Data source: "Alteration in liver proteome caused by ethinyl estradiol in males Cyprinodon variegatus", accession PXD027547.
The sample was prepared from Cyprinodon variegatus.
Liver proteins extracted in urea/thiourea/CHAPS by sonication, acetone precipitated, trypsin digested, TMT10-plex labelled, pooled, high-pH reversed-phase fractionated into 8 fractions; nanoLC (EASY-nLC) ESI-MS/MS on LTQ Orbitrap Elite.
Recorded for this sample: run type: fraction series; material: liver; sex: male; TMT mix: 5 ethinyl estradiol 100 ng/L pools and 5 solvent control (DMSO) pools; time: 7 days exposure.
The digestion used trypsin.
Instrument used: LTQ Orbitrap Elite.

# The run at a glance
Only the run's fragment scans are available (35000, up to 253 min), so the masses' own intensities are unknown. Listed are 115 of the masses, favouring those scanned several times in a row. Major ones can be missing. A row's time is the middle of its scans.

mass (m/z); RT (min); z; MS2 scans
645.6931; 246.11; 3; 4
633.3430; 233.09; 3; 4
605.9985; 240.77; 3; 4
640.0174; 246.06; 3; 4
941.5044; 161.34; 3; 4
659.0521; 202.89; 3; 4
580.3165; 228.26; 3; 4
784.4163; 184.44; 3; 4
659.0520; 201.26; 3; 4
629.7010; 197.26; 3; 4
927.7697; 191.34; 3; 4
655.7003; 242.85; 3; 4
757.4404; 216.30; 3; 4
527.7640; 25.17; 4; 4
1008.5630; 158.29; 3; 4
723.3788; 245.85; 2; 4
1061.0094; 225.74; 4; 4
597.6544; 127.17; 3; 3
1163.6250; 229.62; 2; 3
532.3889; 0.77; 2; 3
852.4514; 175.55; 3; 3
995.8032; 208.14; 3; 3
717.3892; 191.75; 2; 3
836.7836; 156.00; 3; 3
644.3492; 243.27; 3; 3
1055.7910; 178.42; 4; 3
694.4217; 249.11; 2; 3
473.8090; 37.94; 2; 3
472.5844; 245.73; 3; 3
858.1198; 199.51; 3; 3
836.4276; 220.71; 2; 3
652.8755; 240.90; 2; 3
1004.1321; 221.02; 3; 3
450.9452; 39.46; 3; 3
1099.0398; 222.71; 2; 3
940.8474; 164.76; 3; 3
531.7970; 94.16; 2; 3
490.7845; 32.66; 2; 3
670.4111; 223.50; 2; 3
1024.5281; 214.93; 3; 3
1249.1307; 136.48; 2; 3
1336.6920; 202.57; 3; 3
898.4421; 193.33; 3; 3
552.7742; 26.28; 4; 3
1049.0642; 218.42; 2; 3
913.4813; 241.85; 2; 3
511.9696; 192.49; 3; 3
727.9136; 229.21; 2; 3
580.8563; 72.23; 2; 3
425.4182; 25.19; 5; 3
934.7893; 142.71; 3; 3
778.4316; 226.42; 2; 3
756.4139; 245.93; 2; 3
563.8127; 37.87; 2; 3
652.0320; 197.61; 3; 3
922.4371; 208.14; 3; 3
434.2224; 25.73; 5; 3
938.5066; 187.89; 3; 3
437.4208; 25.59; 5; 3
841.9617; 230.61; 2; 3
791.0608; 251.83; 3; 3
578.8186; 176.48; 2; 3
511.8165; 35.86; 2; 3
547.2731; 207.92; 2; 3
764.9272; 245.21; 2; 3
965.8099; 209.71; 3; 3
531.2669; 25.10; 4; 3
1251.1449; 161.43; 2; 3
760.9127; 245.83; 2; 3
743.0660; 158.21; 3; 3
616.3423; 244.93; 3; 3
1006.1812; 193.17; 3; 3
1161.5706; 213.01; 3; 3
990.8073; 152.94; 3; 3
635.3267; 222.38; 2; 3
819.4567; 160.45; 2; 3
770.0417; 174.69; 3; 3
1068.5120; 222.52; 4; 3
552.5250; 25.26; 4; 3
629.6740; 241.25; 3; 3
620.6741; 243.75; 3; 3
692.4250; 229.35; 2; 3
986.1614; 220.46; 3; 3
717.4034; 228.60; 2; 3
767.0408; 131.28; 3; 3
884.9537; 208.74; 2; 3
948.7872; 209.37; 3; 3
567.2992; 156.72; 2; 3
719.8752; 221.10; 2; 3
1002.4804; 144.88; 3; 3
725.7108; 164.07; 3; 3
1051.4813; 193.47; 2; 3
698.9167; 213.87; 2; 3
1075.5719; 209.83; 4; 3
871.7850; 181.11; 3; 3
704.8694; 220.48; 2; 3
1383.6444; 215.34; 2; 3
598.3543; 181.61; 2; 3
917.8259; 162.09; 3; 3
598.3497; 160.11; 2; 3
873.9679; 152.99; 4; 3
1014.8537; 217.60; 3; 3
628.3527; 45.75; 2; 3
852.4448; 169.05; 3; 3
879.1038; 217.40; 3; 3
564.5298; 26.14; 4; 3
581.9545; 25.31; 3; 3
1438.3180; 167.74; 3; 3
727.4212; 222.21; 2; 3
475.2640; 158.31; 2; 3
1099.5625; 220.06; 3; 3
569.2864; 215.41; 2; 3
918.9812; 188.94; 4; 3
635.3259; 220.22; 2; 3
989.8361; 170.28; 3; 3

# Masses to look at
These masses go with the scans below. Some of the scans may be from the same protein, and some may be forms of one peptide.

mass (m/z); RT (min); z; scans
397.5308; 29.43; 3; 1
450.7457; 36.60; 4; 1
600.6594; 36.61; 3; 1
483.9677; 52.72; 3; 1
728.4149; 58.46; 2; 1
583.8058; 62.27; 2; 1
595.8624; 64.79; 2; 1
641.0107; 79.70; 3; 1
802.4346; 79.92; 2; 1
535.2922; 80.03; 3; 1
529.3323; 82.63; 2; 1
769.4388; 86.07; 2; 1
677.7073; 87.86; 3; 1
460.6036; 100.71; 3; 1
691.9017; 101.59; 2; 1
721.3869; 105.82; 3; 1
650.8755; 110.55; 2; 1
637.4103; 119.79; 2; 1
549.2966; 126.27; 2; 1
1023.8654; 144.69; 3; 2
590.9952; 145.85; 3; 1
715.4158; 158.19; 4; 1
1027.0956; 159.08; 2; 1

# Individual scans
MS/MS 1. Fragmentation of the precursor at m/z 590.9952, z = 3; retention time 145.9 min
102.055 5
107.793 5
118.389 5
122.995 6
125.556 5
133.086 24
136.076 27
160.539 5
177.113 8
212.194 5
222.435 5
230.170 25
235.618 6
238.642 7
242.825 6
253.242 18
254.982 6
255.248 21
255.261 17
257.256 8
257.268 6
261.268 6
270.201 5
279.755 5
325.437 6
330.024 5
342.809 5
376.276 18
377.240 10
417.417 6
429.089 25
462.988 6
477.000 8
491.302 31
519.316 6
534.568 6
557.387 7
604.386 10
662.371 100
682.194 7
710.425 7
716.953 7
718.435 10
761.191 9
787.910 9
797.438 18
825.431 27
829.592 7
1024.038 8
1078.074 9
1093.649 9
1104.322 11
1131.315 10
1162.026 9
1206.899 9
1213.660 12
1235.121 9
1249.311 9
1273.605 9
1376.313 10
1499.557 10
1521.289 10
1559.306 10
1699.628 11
Candidate: [+229.1629]-FIGDYVENLDK[+229.1629]
Assignment confidence: confident
Source protein: Chorein N-terminal domain-containing protein (A0A3Q2C9F4)
Annotation: imm(E) = 102.055; imm(Y) = 136.076; cleaved tag = 230.170; y1 = 376.276; b1 = 377.240; y2 = 491.302; y3 = 604.386; b4 = 662.371; y4 = 718.435; a5 = 797.438; b5 = 825.431

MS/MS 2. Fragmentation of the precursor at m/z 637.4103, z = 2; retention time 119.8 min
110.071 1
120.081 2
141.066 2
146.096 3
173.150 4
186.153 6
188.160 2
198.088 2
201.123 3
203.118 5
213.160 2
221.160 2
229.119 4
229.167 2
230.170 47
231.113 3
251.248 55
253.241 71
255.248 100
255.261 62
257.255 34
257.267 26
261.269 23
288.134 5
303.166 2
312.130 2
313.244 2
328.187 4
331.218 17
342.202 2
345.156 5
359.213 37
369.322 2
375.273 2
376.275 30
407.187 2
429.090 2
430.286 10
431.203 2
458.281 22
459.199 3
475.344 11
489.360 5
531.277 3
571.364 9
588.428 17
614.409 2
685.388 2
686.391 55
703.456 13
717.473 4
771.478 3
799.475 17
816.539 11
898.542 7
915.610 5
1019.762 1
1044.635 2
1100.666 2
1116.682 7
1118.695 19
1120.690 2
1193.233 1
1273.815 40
Candidate: [+229.1629]-EVIDLVK[+229.1629]
Assignment confidence: probable
Source protein: von Willebrand factor A domain-containing protein 5A-like (A0A3Q2DBH7)
Annotation: cleaved tag = 230.170; VID internal = 328.187; a1 = 331.218; IDL internal = 342.202; b1 = 359.213; y1 = 376.275; a2 = 430.286; b2 = 458.281; y2 = 475.344; b3 = 571.364; y3 = 588.428; b4 = 686.391; y4 = 703.456; a5 = 771.478; b5 = 799.475; y5 = 816.539; b6 = 898.542; y6 = 915.610; precursor = 1273.815

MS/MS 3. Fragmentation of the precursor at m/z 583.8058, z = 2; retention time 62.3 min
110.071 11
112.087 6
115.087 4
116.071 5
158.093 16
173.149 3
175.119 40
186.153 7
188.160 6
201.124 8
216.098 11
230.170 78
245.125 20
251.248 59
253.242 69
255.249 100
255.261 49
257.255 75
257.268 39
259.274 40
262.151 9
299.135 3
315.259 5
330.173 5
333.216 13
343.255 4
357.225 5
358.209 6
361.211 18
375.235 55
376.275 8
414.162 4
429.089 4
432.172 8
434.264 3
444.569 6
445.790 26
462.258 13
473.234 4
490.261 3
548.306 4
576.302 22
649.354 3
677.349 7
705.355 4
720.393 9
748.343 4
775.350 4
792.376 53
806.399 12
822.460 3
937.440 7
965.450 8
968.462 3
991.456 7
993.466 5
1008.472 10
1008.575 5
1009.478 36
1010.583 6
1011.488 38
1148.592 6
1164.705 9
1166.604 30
Candidate: [+229.1629]-MTNTDLSR
Assignment confidence: confident
Source protein: Ribosomal protein L4 (A0A3Q2CHN4)
Annotation: imm(R-17) = 112.087; y1-17 = 158.093; y1 = 175.119; cleaved tag = 230.170; y2-17 = 245.125; y2 = 262.151; a1 = 333.216; y3-18 = 357.225; y3-17 = 358.209; b1 = 361.211; y3 = 375.235; TNTD internal = 432.172; a2 = 434.264; b2 = 462.258; y4-17 = 473.234; y4 = 490.261; a3 = 548.306; b3 = 576.302; a4 = 649.354; b4 = 677.349; y6 = 705.355; b5-17 = 775.350; b5 = 792.376; y7 = 806.399; precursor = 1166.604

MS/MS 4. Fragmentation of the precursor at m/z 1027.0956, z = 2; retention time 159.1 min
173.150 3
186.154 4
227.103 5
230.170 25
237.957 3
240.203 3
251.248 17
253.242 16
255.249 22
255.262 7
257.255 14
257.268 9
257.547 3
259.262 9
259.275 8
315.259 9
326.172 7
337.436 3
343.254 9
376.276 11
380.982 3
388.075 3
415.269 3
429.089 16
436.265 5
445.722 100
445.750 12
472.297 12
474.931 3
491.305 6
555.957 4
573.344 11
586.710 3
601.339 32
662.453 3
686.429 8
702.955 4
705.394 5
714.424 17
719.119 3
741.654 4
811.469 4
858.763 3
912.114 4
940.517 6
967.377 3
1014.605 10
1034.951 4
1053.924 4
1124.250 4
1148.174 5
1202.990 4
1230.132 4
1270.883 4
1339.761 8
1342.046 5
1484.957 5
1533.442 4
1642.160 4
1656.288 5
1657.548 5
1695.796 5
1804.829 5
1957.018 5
Candidate: [+229.1629]-IEEIPEVPLVVDDK[+229.1629]
Assignment confidence: confident
Source protein: Ribosomal protein L4 (A0A3Q2CHN4)
Annotation: cleaved tag = 230.170; a1 = 315.259; PEV internal = 326.172; b1 = 343.254; y1 = 376.276; b2 = 472.297; y2 = 491.305; a3 = 573.344; b3 = 601.339; a4 = 686.429; y4 = 705.394; b4 = 714.424; b5 = 811.469; b6 = 940.517; y7 = 1014.605; y10 = 1339.761

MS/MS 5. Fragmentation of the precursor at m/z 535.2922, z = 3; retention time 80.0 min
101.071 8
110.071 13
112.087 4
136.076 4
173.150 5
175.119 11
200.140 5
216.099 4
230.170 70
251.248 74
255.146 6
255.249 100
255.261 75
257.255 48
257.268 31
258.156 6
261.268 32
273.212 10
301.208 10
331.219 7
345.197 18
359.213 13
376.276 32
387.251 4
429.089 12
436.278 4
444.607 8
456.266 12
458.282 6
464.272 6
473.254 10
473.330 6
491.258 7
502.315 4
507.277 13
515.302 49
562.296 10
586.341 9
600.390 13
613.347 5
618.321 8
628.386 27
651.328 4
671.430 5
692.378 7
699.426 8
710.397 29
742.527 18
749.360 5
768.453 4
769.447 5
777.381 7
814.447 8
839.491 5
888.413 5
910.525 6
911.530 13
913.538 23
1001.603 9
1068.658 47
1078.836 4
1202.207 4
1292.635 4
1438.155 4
Candidate: [+229.1629]-DLGLAQNTATNTR
Assignment confidence: confident
Source protein: 3-hydroxyisobutyrate dehydrogenase (A0A3Q2E582)
Annotation: imm(Q) = 101.071; imm(R-17) = 112.087; y1 = 175.119; cleaved tag = 230.170; y2-18 = 258.156; b1 = 345.197; b2 = 458.282; y4 = 491.258; b3 = 515.302; y5 = 562.296; a4 = 600.390; b4 = 628.386; a5 = 671.430; b5 = 699.426; y7 = 777.381; y8-17 = 888.413

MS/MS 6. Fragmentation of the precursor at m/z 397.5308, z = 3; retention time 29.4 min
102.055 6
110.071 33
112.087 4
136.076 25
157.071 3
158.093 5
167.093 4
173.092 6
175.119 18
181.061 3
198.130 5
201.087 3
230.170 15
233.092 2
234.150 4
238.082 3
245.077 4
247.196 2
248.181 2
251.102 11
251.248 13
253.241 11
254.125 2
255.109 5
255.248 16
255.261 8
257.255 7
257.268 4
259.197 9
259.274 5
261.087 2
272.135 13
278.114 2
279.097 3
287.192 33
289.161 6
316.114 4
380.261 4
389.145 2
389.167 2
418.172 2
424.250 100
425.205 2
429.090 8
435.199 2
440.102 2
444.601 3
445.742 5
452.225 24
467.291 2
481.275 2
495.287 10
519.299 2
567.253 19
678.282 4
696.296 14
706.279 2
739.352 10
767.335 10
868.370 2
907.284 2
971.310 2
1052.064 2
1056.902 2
Candidate: [+229.1629]-GHAEDYNR
Assignment confidence: confident
Source protein: Choline dehydrogenase (A0A3Q2FCK5)
Annotation: imm(E) = 102.055; imm(H) = 110.071; imm(R-17) = 112.087; imm(Y) = 136.076; y1-17 = 158.093; AE-28 internal = 173.092; y1 = 175.119; AE internal = 201.087; cleaved tag = 230.170; ED internal = 245.077; DY-28 internal = 251.102; a1 = 259.197; y2-17 = 272.135; YN internal = 278.114; DY internal = 279.097; b1 = 287.192; y2 = 289.161; AED internal = 316.114; b2 = 424.250; y3-17 = 435.199; y3 = 452.225; a3 = 467.291; b3 = 495.287; y4 = 567.253; y5-18 = 678.282; y5 = 696.296; b5 = 739.352; y6 = 767.335

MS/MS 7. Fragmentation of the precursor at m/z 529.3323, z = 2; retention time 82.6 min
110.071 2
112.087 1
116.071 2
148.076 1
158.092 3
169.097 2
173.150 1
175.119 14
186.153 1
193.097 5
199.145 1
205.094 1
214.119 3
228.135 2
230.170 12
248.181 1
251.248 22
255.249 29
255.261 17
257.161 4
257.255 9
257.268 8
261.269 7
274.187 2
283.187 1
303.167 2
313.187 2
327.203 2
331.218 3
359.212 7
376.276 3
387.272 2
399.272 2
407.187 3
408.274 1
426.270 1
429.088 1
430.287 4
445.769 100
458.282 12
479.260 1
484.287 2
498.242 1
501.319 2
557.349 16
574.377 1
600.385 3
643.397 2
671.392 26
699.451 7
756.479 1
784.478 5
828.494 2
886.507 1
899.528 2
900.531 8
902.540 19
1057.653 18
Candidate: [+229.1629]-EVVNIVR
Assignment confidence: probable
Source protein: von Willebrand factor A domain-containing protein 8 (A0A3Q2E0A9)
Annotation: imm(R-17) = 112.087; y1-17 = 158.092; y1 = 175.119; cleaved tag = 230.170; y2-17 = 257.161; y2 = 274.187; VVN internal = 313.187; VNI internal = 327.203; a1 = 331.218; b1 = 359.212; y3 = 387.272; VVNI internal = 426.270; a2 = 430.287; b2 = 458.282; y4-17 = 484.287; y4 = 501.319; b3 = 557.349; y5 = 600.385; a4 = 643.397; b4 = 671.392; y6 = 699.451; a5 = 756.479; b5 = 784.478; precursor = 1057.653

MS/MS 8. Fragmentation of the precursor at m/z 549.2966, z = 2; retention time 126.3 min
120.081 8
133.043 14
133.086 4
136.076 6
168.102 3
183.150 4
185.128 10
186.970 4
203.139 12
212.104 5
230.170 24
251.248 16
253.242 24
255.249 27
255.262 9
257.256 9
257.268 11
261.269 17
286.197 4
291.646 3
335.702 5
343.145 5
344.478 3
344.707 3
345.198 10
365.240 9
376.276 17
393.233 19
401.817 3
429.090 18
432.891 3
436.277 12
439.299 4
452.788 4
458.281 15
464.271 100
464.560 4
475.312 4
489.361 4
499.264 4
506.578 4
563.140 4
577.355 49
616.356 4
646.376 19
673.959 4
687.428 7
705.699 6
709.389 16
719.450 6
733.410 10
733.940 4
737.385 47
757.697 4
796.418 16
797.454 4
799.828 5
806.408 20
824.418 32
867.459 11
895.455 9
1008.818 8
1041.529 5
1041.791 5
Candidate: [+229.1629]-YAIC[+57.0215]SALA
Assignment confidence: confident
Source protein: Ribosomal protein L4 (A0A3Q2CHN4)
Annotation: imm(C(cam)) = 133.043; imm(Y) = 136.076; y2-18 = 185.128; y2 = 203.139; cleaved tag = 230.170; a1 = 365.240; b1 = 393.233; a2 = 436.277; b2 = 464.271; b3 = 577.355; a4 = 709.389; b4 = 737.385; a5 = 796.418; b5-18 = 806.408; b5 = 824.418; a6 = 867.459; b6 = 895.455

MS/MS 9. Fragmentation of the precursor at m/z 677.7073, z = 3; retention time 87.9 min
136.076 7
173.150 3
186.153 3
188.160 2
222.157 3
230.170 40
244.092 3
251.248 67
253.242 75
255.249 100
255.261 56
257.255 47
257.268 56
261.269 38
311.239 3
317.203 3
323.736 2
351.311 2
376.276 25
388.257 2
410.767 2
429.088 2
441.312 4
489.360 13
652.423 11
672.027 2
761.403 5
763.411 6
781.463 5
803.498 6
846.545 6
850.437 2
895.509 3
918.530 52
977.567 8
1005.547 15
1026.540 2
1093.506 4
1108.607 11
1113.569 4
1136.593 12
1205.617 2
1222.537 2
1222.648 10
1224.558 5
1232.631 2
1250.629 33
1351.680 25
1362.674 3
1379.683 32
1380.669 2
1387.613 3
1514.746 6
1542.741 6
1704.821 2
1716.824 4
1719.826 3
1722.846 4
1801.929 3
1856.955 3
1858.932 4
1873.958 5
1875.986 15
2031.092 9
Candidate: [+229.1629]-SK[+229.1629]EDSMNEYIK[+229.1629]
Assignment confidence: confident
Source protein: Diazepam binding inhibitor (GABA receptor modulator, acyl-CoA binding protein) (A0A3Q2D8E6)
Annotation: imm(Y) = 136.076; cleaved tag = 230.170; b1 = 317.203; y1 = 376.276; y2 = 489.360; y3 = 652.423; precursor-17(3+) = 672.027; y4 = 781.463; b3 = 803.498; y5 = 895.509; b4 = 918.530; a5 = 977.567; b5 = 1005.547; y6 = 1026.540; a6 = 1108.607; y7 = 1113.569; b6 = 1136.593; a7 = 1222.648; b7-18 = 1232.631; b7 = 1250.629; a8 = 1351.680; b8-17 = 1362.674; b8 = 1379.683; a9 = 1514.746; b9 = 1542.741; precursor = 2031.092

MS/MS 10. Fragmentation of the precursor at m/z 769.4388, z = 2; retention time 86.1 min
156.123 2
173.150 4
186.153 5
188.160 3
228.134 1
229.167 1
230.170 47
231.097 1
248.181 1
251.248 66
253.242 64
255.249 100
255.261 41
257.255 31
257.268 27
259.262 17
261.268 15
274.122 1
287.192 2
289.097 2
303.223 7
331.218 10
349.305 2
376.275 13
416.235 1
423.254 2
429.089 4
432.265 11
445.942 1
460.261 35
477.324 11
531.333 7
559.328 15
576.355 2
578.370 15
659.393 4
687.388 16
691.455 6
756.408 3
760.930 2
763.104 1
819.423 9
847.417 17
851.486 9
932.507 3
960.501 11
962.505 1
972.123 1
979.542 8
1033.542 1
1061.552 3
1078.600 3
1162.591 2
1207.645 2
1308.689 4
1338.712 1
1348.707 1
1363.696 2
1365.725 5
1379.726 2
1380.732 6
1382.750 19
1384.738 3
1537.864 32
Candidate: [+229.1629]-TEVQC[+57.0215]LTTK[+229.1629]
Assignment confidence: confident
Source protein: Choline dehydrogenase (A0A3Q2FCK5)
Annotation: cleaved tag = 230.170; a1 = 303.223; b1 = 331.218; y1 = 376.275; a2 = 432.265; b2 = 460.261; y2 = 477.324; a3 = 531.333; b3 = 559.328; y3 = 578.370; a4 = 659.393; b4 = 687.388; y4 = 691.455; precursor-17(2+) = 760.930; a5 = 819.423; b5 = 847.417; y5 = 851.486; a6 = 932.507; b6 = 960.501; y6 = 979.542; b7 = 1061.552; b8 = 1162.591; y8 = 1207.645; precursor = 1537.864

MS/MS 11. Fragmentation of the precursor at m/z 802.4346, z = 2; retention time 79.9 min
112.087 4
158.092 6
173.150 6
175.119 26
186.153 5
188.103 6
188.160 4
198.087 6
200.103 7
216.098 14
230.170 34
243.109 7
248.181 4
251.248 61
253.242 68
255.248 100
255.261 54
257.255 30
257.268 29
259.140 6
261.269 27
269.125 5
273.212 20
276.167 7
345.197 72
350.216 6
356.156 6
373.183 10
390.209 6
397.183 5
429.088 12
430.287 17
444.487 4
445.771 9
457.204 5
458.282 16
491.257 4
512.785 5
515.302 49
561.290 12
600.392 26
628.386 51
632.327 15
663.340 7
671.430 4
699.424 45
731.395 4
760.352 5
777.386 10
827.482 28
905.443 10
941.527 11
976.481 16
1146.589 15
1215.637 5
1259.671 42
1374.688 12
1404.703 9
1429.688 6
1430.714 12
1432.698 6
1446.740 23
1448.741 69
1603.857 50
The same neutral mass as scan 5, at another charge and at about the same time. The peaks in common include that scan's b1, b2, b3, b4, b5, y1, y4 and y7.
Candidate: [+229.1629]-DLGLAQNTATNTR
Assignment confidence: confident
Source protein: 3-hydroxyisobutyrate dehydrogenase (A0A3Q2E582)
Annotation: imm(R-17) = 112.087; y1-17 = 158.092; y1 = 175.119; cleaved tag = 230.170; y2-17 = 259.140; y2 = 276.167; b1 = 345.197; y3-17 = 373.183; y3 = 390.209; a2 = 430.287; b2 = 458.282; y4 = 491.257; b3 = 515.302; a4 = 600.392; b4 = 628.386; y6 = 663.340; a5 = 671.430; b5 = 699.424; y7-17 = 760.352; y7 = 777.386; b6 = 827.482; y8 = 905.443; b7 = 941.527; y9 = 976.481; y11 = 1146.589; y12 = 1259.671; precursor = 1603.857

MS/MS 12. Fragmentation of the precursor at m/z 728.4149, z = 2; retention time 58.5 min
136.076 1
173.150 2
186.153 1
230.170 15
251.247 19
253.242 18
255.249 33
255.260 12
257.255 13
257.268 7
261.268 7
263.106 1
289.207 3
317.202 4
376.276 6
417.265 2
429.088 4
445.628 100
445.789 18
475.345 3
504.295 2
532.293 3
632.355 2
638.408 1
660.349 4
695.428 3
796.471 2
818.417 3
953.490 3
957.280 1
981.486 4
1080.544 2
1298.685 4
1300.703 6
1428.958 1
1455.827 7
Candidate: [+229.1629]-SQSQTGYVK[+229.1629]
Assignment confidence: probable
Source protein: Elongation factor Ts, mitochondrial (TSFM, A0A3Q2C708)
Annotation: imm(Y) = 136.076; cleaved tag = 230.170; a1 = 289.207; b1 = 317.202; y1 = 376.276; a2 = 417.265; y2 = 475.345; a3 = 504.295; b3 = 532.293; a4 = 632.355; y3 = 638.408; b4 = 660.349; y4 = 695.428; y5 = 796.471; b6 = 818.417; a7 = 953.490; b7 = 981.486; b8 = 1080.544; precursor = 1455.827

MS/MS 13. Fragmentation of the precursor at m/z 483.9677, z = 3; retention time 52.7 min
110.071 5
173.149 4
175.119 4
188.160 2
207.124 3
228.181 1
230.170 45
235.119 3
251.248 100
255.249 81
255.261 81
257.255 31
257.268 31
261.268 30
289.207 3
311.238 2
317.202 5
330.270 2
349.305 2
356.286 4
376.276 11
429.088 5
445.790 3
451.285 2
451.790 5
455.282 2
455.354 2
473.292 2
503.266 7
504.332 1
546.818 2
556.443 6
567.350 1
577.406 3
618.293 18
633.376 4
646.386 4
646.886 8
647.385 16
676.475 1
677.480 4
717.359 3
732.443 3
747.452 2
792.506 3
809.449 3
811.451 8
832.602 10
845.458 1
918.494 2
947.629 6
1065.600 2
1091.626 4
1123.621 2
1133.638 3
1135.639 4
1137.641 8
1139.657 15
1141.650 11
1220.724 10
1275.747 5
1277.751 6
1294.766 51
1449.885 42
Candidate: [+229.1629]-SADDVK[+229.1629]K[+229.1629]
Assignment confidence: probable
Source protein: Parvalbumin (A0A3Q2E620)
Annotation: cleaved tag = 230.170; a1 = 289.207; b1 = 317.202; y1 = 376.276; b3 = 503.266; y6(2+) = 567.350; b4 = 618.293; b5 = 717.359; y3 = 832.602; y4 = 947.629; precursor = 1449.885

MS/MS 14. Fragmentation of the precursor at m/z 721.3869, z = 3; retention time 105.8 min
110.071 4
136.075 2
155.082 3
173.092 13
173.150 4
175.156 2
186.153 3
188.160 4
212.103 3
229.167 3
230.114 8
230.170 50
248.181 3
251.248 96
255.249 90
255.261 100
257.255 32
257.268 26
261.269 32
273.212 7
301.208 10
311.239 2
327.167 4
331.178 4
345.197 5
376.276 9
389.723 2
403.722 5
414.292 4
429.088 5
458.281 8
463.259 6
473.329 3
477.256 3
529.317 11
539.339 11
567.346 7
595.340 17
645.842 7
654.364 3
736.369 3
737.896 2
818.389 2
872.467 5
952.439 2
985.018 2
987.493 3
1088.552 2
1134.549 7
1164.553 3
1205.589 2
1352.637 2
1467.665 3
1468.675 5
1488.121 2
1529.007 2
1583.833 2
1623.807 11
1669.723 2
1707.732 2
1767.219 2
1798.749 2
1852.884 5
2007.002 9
Candidate: [+229.1629]-ALDEC[+57.0215]K[+229.1629]DAFDYK[+229.1629]
Assignment confidence: probable
Source protein: Parvalbumin (A0A3Q2E620)
Annotation: imm(Y) = 136.075; cleaved tag = 230.170; a1 = 273.212; b1 = 301.208; y1 = 376.276; b2 = 414.292; b3 = 529.317; y2 = 539.339; b7(2+) = 645.842; y3 = 654.364; b5 = 818.389; y5 = 872.467; y6 = 987.493; b10 = 1623.807

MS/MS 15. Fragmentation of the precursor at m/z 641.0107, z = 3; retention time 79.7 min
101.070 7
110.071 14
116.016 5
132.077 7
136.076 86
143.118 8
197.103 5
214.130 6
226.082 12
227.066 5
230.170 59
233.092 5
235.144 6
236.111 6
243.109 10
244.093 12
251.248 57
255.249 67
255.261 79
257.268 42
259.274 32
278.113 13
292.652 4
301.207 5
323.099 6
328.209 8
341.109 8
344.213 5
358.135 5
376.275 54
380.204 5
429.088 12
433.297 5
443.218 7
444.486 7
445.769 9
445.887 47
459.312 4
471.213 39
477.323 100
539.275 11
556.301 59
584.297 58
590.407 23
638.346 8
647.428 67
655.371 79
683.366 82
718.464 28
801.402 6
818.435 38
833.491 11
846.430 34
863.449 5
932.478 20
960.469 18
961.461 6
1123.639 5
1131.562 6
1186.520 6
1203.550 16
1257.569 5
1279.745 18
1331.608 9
Candidate: RGPC[+57.0215]IVYNQDAGLTK[+229.1629]
Assignment confidence: confident
Source protein: Ribosomal protein L4 (A0A3Q2CHN4)
Annotation: imm(Q) = 101.070; imm(Y) = 136.076; b2-17 = 197.103; b2 = 214.130; cleaved tag = 230.170; b4(2+) = 236.111; NQ internal = 243.109; QD internal = 244.093; YN internal = 278.113; b5(2+) = 292.652; NQD internal = 358.135; y1 = 376.275; a4 = 443.218; y2-18 = 459.312; b4 = 471.213; y2 = 477.323; a5 = 556.301; b5 = 584.297; y3 = 590.407; y4 = 647.428; a6 = 655.371; b6 = 683.366; y5 = 718.464; a7 = 818.435; y6 = 833.491; b7 = 846.430; a8 = 932.478; b8 = 960.469; b10-17 = 1186.520; b10 = 1203.550; b11-17 = 1257.569; b12 = 1331.608

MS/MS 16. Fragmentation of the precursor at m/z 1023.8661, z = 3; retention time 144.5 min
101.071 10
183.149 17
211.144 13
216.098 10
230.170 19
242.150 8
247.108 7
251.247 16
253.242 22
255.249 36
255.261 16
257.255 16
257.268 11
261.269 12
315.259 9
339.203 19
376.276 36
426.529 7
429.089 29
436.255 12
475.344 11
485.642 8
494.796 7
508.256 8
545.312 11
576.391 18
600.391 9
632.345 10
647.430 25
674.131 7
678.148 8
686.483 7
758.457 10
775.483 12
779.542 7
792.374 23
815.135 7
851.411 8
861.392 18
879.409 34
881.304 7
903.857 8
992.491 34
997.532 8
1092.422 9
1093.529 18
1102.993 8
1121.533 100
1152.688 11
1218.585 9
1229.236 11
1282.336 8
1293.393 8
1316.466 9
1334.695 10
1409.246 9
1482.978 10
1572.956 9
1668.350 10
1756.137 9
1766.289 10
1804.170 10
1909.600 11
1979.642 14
Candidate: [+229.1629]-VESSC[+57.0215]SLEPLQYLNTDQTQATVK[+229.1629]
Assignment confidence: confident
Source protein: von Willebrand factor A domain-containing protein 5A-like (A0A3Q2DBH7)
Annotation: imm(Q) = 101.071; cleaved tag = 230.170; PLQ internal = 339.203; y1 = 376.276; y2 = 475.344; b3 = 545.312; y3 = 576.391; b4 = 632.345; y4 = 647.430; y5-17 = 758.457; y5 = 775.483; b5 = 792.374; a6 = 851.411; b6-18 = 861.392; b6 = 879.409; b7 = 992.491; b8 = 1121.533; b9 = 1218.585

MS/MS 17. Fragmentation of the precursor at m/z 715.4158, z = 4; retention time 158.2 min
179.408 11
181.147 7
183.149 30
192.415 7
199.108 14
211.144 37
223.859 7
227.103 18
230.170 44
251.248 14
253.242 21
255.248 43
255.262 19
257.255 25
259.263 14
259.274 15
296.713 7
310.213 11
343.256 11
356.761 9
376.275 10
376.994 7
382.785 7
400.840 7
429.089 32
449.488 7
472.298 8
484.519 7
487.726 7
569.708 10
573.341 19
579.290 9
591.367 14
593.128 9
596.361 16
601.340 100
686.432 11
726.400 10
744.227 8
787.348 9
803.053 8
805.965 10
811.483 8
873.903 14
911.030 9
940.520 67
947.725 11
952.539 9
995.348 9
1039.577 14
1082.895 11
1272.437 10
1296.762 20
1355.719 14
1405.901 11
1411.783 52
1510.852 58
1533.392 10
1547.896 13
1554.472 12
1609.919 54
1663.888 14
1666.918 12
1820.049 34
Relative to scan 4, this peptide measures about 805.46 Da heavier. Shared peaks include that scan's b1, b2, b3, b5, b6 and y1. Shifted by that mass: that scan's y2 to 1296.762 (y7 here), y4 to 1510.852 (y9 here), y7 to 1820.049 (y12 here).
Candidate: [+229.1629]-IEEIPEVPLVVDDK[+229.1629]VEGYK[+229.1629]
Assignment confidence: confident
Source protein: Ribosomal protein L4 (A0A3Q2CHN4)
Annotation: IP-28 internal = 183.149; PE-28 internal = 199.108; IP internal = 211.144; PE internal = 227.103; cleaved tag = 230.170; VPL internal = 310.213; b1 = 343.256; y1 = 376.275; b2 = 472.298; a3 = 573.341; y6(2+) = 591.367; y3 = 596.361; b3 = 601.340; b5 = 811.483; b6 = 940.520; b7 = 1039.577; y7 = 1296.762; y8 = 1411.783; y9 = 1510.852; y10 = 1609.919; y12 = 1820.049

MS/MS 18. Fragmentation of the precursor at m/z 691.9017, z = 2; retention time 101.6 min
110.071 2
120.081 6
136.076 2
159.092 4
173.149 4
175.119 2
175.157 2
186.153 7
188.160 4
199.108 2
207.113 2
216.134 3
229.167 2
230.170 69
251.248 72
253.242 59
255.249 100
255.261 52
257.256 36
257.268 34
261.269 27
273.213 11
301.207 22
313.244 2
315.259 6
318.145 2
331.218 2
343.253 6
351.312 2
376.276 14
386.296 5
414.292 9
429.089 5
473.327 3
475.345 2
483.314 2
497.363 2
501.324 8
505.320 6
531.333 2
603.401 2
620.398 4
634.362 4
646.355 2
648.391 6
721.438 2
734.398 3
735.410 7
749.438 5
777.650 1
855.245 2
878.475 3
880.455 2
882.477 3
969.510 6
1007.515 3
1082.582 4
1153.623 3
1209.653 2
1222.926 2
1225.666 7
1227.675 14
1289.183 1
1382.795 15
Candidate: [+229.1629]-ALSFTEEK[+229.1629]
Assignment confidence: confident
Source protein: von Willebrand factor A domain-containing protein 8 (A0A3Q2E0A9)
Annotation: imm(F) = 120.081; cleaved tag = 230.170; a1 = 273.213; b1 = 301.207; y1 = 376.276; a2 = 386.296; b2 = 414.292; a3 = 473.327; b3-18 = 483.314; b3 = 501.324; y2 = 505.320; a4 = 620.398; y3 = 634.362; b4 = 648.391; y4 = 735.410; b5 = 749.438; b6 = 878.475; y5 = 882.477; y6 = 969.510; precursor = 1382.795

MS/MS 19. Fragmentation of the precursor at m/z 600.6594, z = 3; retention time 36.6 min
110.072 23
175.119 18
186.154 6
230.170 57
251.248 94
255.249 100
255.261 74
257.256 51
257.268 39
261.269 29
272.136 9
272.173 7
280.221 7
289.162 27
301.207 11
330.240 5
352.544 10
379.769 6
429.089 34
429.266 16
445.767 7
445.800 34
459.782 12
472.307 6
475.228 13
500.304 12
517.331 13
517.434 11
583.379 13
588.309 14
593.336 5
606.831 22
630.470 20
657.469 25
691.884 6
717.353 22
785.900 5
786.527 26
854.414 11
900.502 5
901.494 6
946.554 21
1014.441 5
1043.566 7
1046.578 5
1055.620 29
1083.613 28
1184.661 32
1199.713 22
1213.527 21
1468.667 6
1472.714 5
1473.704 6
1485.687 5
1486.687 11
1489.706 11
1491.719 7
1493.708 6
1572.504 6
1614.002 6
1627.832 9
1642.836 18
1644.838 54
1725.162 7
Candidate: [+229.1629]-K[+229.1629]AQC[+57.0215]HELGENR
Assignment confidence: confident
Source protein: Choline dehydrogenase (A0A3Q2FCK5)
Annotation: imm(H) = 110.072; y1 = 175.119; cleaved tag = 230.170; y2-17 = 272.136; y2 = 289.162; y4 = 475.228; y5 = 588.309; b6(2+) = 606.831; a2 = 630.470; b8(2+) = 691.884; y6 = 717.353; b3 = 786.527; y7 = 854.414; b4 = 946.554; y8 = 1014.441; a5 = 1055.620; b5 = 1083.613; y10 = 1213.527

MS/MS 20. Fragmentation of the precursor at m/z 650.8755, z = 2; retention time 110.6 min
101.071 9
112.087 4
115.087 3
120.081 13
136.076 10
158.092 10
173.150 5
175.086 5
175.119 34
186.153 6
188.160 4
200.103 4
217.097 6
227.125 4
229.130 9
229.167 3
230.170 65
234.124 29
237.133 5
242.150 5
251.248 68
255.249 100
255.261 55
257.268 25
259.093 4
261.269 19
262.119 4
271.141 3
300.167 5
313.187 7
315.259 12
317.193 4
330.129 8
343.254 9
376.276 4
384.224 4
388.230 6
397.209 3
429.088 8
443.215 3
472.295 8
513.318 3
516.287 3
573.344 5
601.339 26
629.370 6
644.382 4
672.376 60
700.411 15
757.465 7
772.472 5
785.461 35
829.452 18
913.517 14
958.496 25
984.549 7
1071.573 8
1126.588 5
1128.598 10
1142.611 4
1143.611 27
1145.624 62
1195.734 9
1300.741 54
Candidate: [+229.1629]-IEEALQAAAR
Assignment confidence: confident
Source protein: Chorein N-terminal domain-containing protein (A0A3Q2C9F4)
Annotation: imm(Q) = 101.071; imm(R-17) = 112.087; y1-17 = 158.092; y1 = 175.119; y2-17 = 229.130; cleaved tag = 230.170; QAA internal = 271.141; y3-17 = 300.167; ALQ internal = 313.187; a1 = 315.259; y3 = 317.193; EEA internal = 330.129; b1 = 343.254; ALQA internal = 384.224; y4 = 388.230; EEAL internal = 443.215; b2 = 472.295; y5 = 516.287; a3 = 573.344; b3 = 601.339; y6 = 629.370; a4 = 644.382; b4 = 672.376; y7 = 700.411; a5 = 757.465; b5 = 785.461; y8 = 829.452; b6 = 913.517; y9 = 958.496; b7 = 984.549; precursor = 1300.741

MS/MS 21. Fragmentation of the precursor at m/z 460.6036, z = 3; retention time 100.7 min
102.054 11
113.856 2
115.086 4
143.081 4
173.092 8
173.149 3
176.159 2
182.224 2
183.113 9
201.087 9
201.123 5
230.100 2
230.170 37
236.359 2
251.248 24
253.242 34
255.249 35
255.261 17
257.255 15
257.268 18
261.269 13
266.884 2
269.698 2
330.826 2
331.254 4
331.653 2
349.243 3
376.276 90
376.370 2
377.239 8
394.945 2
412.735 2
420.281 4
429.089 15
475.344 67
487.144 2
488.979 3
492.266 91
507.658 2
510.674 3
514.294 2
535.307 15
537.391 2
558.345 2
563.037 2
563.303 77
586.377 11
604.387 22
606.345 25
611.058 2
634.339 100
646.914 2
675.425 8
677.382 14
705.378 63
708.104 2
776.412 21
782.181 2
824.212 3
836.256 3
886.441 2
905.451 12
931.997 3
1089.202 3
Candidate: [+229.1629]-FDAAAAEVK[+229.1629]
Assignment confidence: confident
Source protein: Diazepam binding inhibitor (GABA receptor modulator, acyl-CoA binding protein) (A0A3Q2D8E6)
Annotation: imm(E) = 102.054; AA-28 internal = 115.086; AA internal = 143.081; AE-28 internal = 173.092; AE internal = 201.087; cleaved tag = 230.170; a1 = 349.243; y1 = 376.276; b1 = 377.239; y2 = 475.344; b2 = 492.266; a3 = 535.307; b3 = 563.303; y3-18 = 586.377; y3 = 604.387; a4 = 606.345; b4 = 634.339; y4 = 675.425; a5 = 677.382; b5 = 705.378; b6 = 776.412; b7 = 905.451

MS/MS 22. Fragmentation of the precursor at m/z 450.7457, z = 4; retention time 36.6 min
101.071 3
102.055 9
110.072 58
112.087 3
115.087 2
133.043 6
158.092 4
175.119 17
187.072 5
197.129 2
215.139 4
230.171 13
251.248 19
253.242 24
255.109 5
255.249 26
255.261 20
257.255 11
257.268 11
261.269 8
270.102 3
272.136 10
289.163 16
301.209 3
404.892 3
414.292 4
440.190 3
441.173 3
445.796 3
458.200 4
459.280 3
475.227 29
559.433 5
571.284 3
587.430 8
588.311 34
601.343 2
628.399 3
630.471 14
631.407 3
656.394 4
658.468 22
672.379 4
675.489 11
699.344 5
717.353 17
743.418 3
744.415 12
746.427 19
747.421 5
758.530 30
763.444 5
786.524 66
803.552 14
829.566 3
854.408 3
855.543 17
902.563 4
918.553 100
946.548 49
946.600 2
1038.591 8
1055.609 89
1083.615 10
Same neutral mass as scan 19, in a different charge state and at about the same time. Recurring here: that scan's b4, b5, y1, y2, y4, y5, y6 and y7.
Candidate: [+229.1629]-K[+229.1629]AQC[+57.0215]HELGENR
Assignment confidence: confident
Source protein: Choline dehydrogenase (A0A3Q2FCK5)
Annotation: imm(Q) = 101.071; imm(E) = 102.055; imm(H) = 110.072; imm(R-17) = 112.087; imm(C(cam)) = 133.043; y1-17 = 158.092; y1 = 175.119; GE internal = 187.072; cleaved tag = 230.171; y2-17 = 272.136; y2 = 289.163; b6(3+) = 404.892; y4-17 = 458.200; y4 = 475.227; a1 = 559.433; y5-17 = 571.284; b1 = 587.430; y5 = 588.311; a2 = 630.471; b2 = 658.468; y6-18 = 699.344; y6 = 717.353; a3 = 758.530; b3 = 786.524; y7 = 854.408; b4 = 946.548; b5 = 1083.615

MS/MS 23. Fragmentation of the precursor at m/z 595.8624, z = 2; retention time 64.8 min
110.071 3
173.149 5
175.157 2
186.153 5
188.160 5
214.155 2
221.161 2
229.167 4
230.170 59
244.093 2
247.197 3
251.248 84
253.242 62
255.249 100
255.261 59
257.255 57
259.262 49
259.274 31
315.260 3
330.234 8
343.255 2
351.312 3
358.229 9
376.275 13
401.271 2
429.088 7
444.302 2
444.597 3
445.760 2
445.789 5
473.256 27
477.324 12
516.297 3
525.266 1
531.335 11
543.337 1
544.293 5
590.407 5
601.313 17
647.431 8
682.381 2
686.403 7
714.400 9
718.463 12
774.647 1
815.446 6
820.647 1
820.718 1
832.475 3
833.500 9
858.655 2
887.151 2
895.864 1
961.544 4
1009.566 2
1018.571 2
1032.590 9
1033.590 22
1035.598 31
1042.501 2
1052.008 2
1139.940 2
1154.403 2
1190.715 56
Against scan 15, this peptide measures about 730.30 Da lighter. The peaks in common include scan 15's y1, y2, y3, y4, y5 and y6. Moved by the same mass: that scan's b10 to 473.256 (b2 here), b12 to 601.313 (b4 here).
Candidate: [+229.1629]-QDAGLTK[+229.1629]
Assignment confidence: confident
Source protein: Ribosomal protein L4 (A0A3Q2CHN4)
Annotation: cleaved tag = 230.170; a1 = 330.234; b1 = 358.229; y1 = 376.275; b2 = 473.256; y2 = 477.324; a3 = 516.297; b3 = 544.293; y3 = 590.407; b4 = 601.313; y4 = 647.431; a5 = 686.403; b5 = 714.400; y5 = 718.463; b6 = 815.446; y6 = 833.500; precursor = 1190.715

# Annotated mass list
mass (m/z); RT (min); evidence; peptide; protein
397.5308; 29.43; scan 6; [+229.1629]-GHAEDYNR; Choline dehydrogenase (A0A3Q2FCK5)
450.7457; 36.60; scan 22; [+229.1629]-K[+229.1629]AQC[+57.0215]HELGENR; Choline dehydrogenase (A0A3Q2FCK5)
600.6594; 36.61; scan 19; [+229.1629]-K[+229.1629]AQC[+57.0215]HELGENR; Choline dehydrogenase (A0A3Q2FCK5)
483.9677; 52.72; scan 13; [+229.1629]-SADDVK[+229.1629]K[+229.1629]; Parvalbumin (A0A3Q2E620)
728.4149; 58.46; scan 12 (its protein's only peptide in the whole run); [+229.1629]-SQSQTGYVK[+229.1629]; TSFM (rests on one peptide)
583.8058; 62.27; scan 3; [+229.1629]-MTNTDLSR; Ribosomal protein L4 (A0A3Q2CHN4)
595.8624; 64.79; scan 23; [+229.1629]-QDAGLTK[+229.1629]; Ribosomal protein L4 (A0A3Q2CHN4)
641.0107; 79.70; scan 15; RGPC[+57.0215]IVYNQDAGLTK[+229.1629]; Ribosomal protein L4 (A0A3Q2CHN4)
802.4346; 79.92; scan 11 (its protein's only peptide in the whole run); [+229.1629]-DLGLAQNTATNTR; 3-hydroxyisobutyrate dehydrogenase (A0A3Q2E582) (rests on one peptide)
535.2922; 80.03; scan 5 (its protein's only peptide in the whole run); [+229.1629]-DLGLAQNTATNTR; 3-hydroxyisobutyrate dehydrogenase (A0A3Q2E582) (rests on one peptide)
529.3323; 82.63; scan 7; [+229.1629]-EVVNIVR; von Willebrand factor A domain-containing protein 8 (A0A3Q2E0A9)
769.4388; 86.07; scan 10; [+229.1629]-TEVQC[+57.0215]LTTK[+229.1629]; Choline dehydrogenase (A0A3Q2FCK5)
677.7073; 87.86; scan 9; [+229.1629]-SK[+229.1629]EDSMNEYIK[+229.1629]; Diazepam binding inhibitor (GABA receptor modulator, acyl-CoA binding protein) (A0A3Q2D8E6)
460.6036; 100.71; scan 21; [+229.1629]-FDAAAAEVK[+229.1629]; Diazepam binding inhibitor (GABA receptor modulator, acyl-CoA binding protein) (A0A3Q2D8E6)
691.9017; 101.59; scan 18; [+229.1629]-ALSFTEEK[+229.1629]; von Willebrand factor A domain-containing protein 8 (A0A3Q2E0A9)
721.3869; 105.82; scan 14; [+229.1629]-ALDEC[+57.0215]K[+229.1629]DAFDYK[+229.1629]; Parvalbumin (A0A3Q2E620)
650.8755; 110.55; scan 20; [+229.1629]-IEEALQAAAR; Chorein N-terminal domain-containing protein (A0A3Q2C9F4)
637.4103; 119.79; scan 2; [+229.1629]-EVIDLVK[+229.1629]; von Willebrand factor A domain-containing protein 5A-like (A0A3Q2DBH7)
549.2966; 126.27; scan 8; [+229.1629]-YAIC[+57.0215]SALA; Ribosomal protein L4 (A0A3Q2CHN4)
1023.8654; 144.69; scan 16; [+229.1629]-VESSC[+57.0215]SLEPLQYLNTDQTQATVK[+229.1629]; von Willebrand factor A domain-containing protein 5A-like (A0A3Q2DBH7)
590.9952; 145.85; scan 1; [+229.1629]-FIGDYVENLDK[+229.1629]; Chorein N-terminal domain-containing protein (A0A3Q2C9F4)
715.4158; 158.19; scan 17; [+229.1629]-IEEIPEVPLVVDDK[+229.1629]VEGYK[+229.1629]; Ribosomal protein L4 (A0A3Q2CHN4)
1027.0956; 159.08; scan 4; [+229.1629]-IEEIPEVPLVVDDK[+229.1629]; Ribosomal protein L4 (A0A3Q2CHN4)

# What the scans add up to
- Scans 1 and 20: 2 peptides of Chorein N-terminal domain-containing protein (A0A3Q2C9F4). These scans cover residues 14-24 and 110-119 of its 526 residues.
- Scans 2 and 16: 2 peptides of von Willebrand factor A domain-containing protein 5A-like (A0A3Q2DBH7). These scans cover residues 186-208 and 395-401 of its 751 residues.
- Scans 3, 4, 8, 15, 17 and 23: 6 peptides of Ribosomal protein L4 (A0A3Q2CHN4). These scans cover residues 135-142, 157-175, 218-232 and 297-304 of its 377 residues.
- Scans 6, 10, 19 and 22: 3 peptides of Choline dehydrogenase (A0A3Q2FCK5). These scans cover residues 153-160, 180-190 and 267-275 of its 605 residues.
- Scans 7 and 18: 2 peptides of von Willebrand factor A domain-containing protein 8 (A0A3Q2E0A9). These scans cover residues 900-906 and 1015-1022 of its 1751 residues.
- Scans 9 and 21: 2 peptides of Diazepam binding inhibitor (GABA receptor modulator, acyl-CoA binding protein) (A0A3Q2D8E6). These scans cover residues 8-16 and 68-78 of its 89 residues.
- Scans 13 and 14: 2 peptides of Parvalbumin (A0A3Q2E620). These scans cover residues 15-26 and 38-44 of its 107 residues.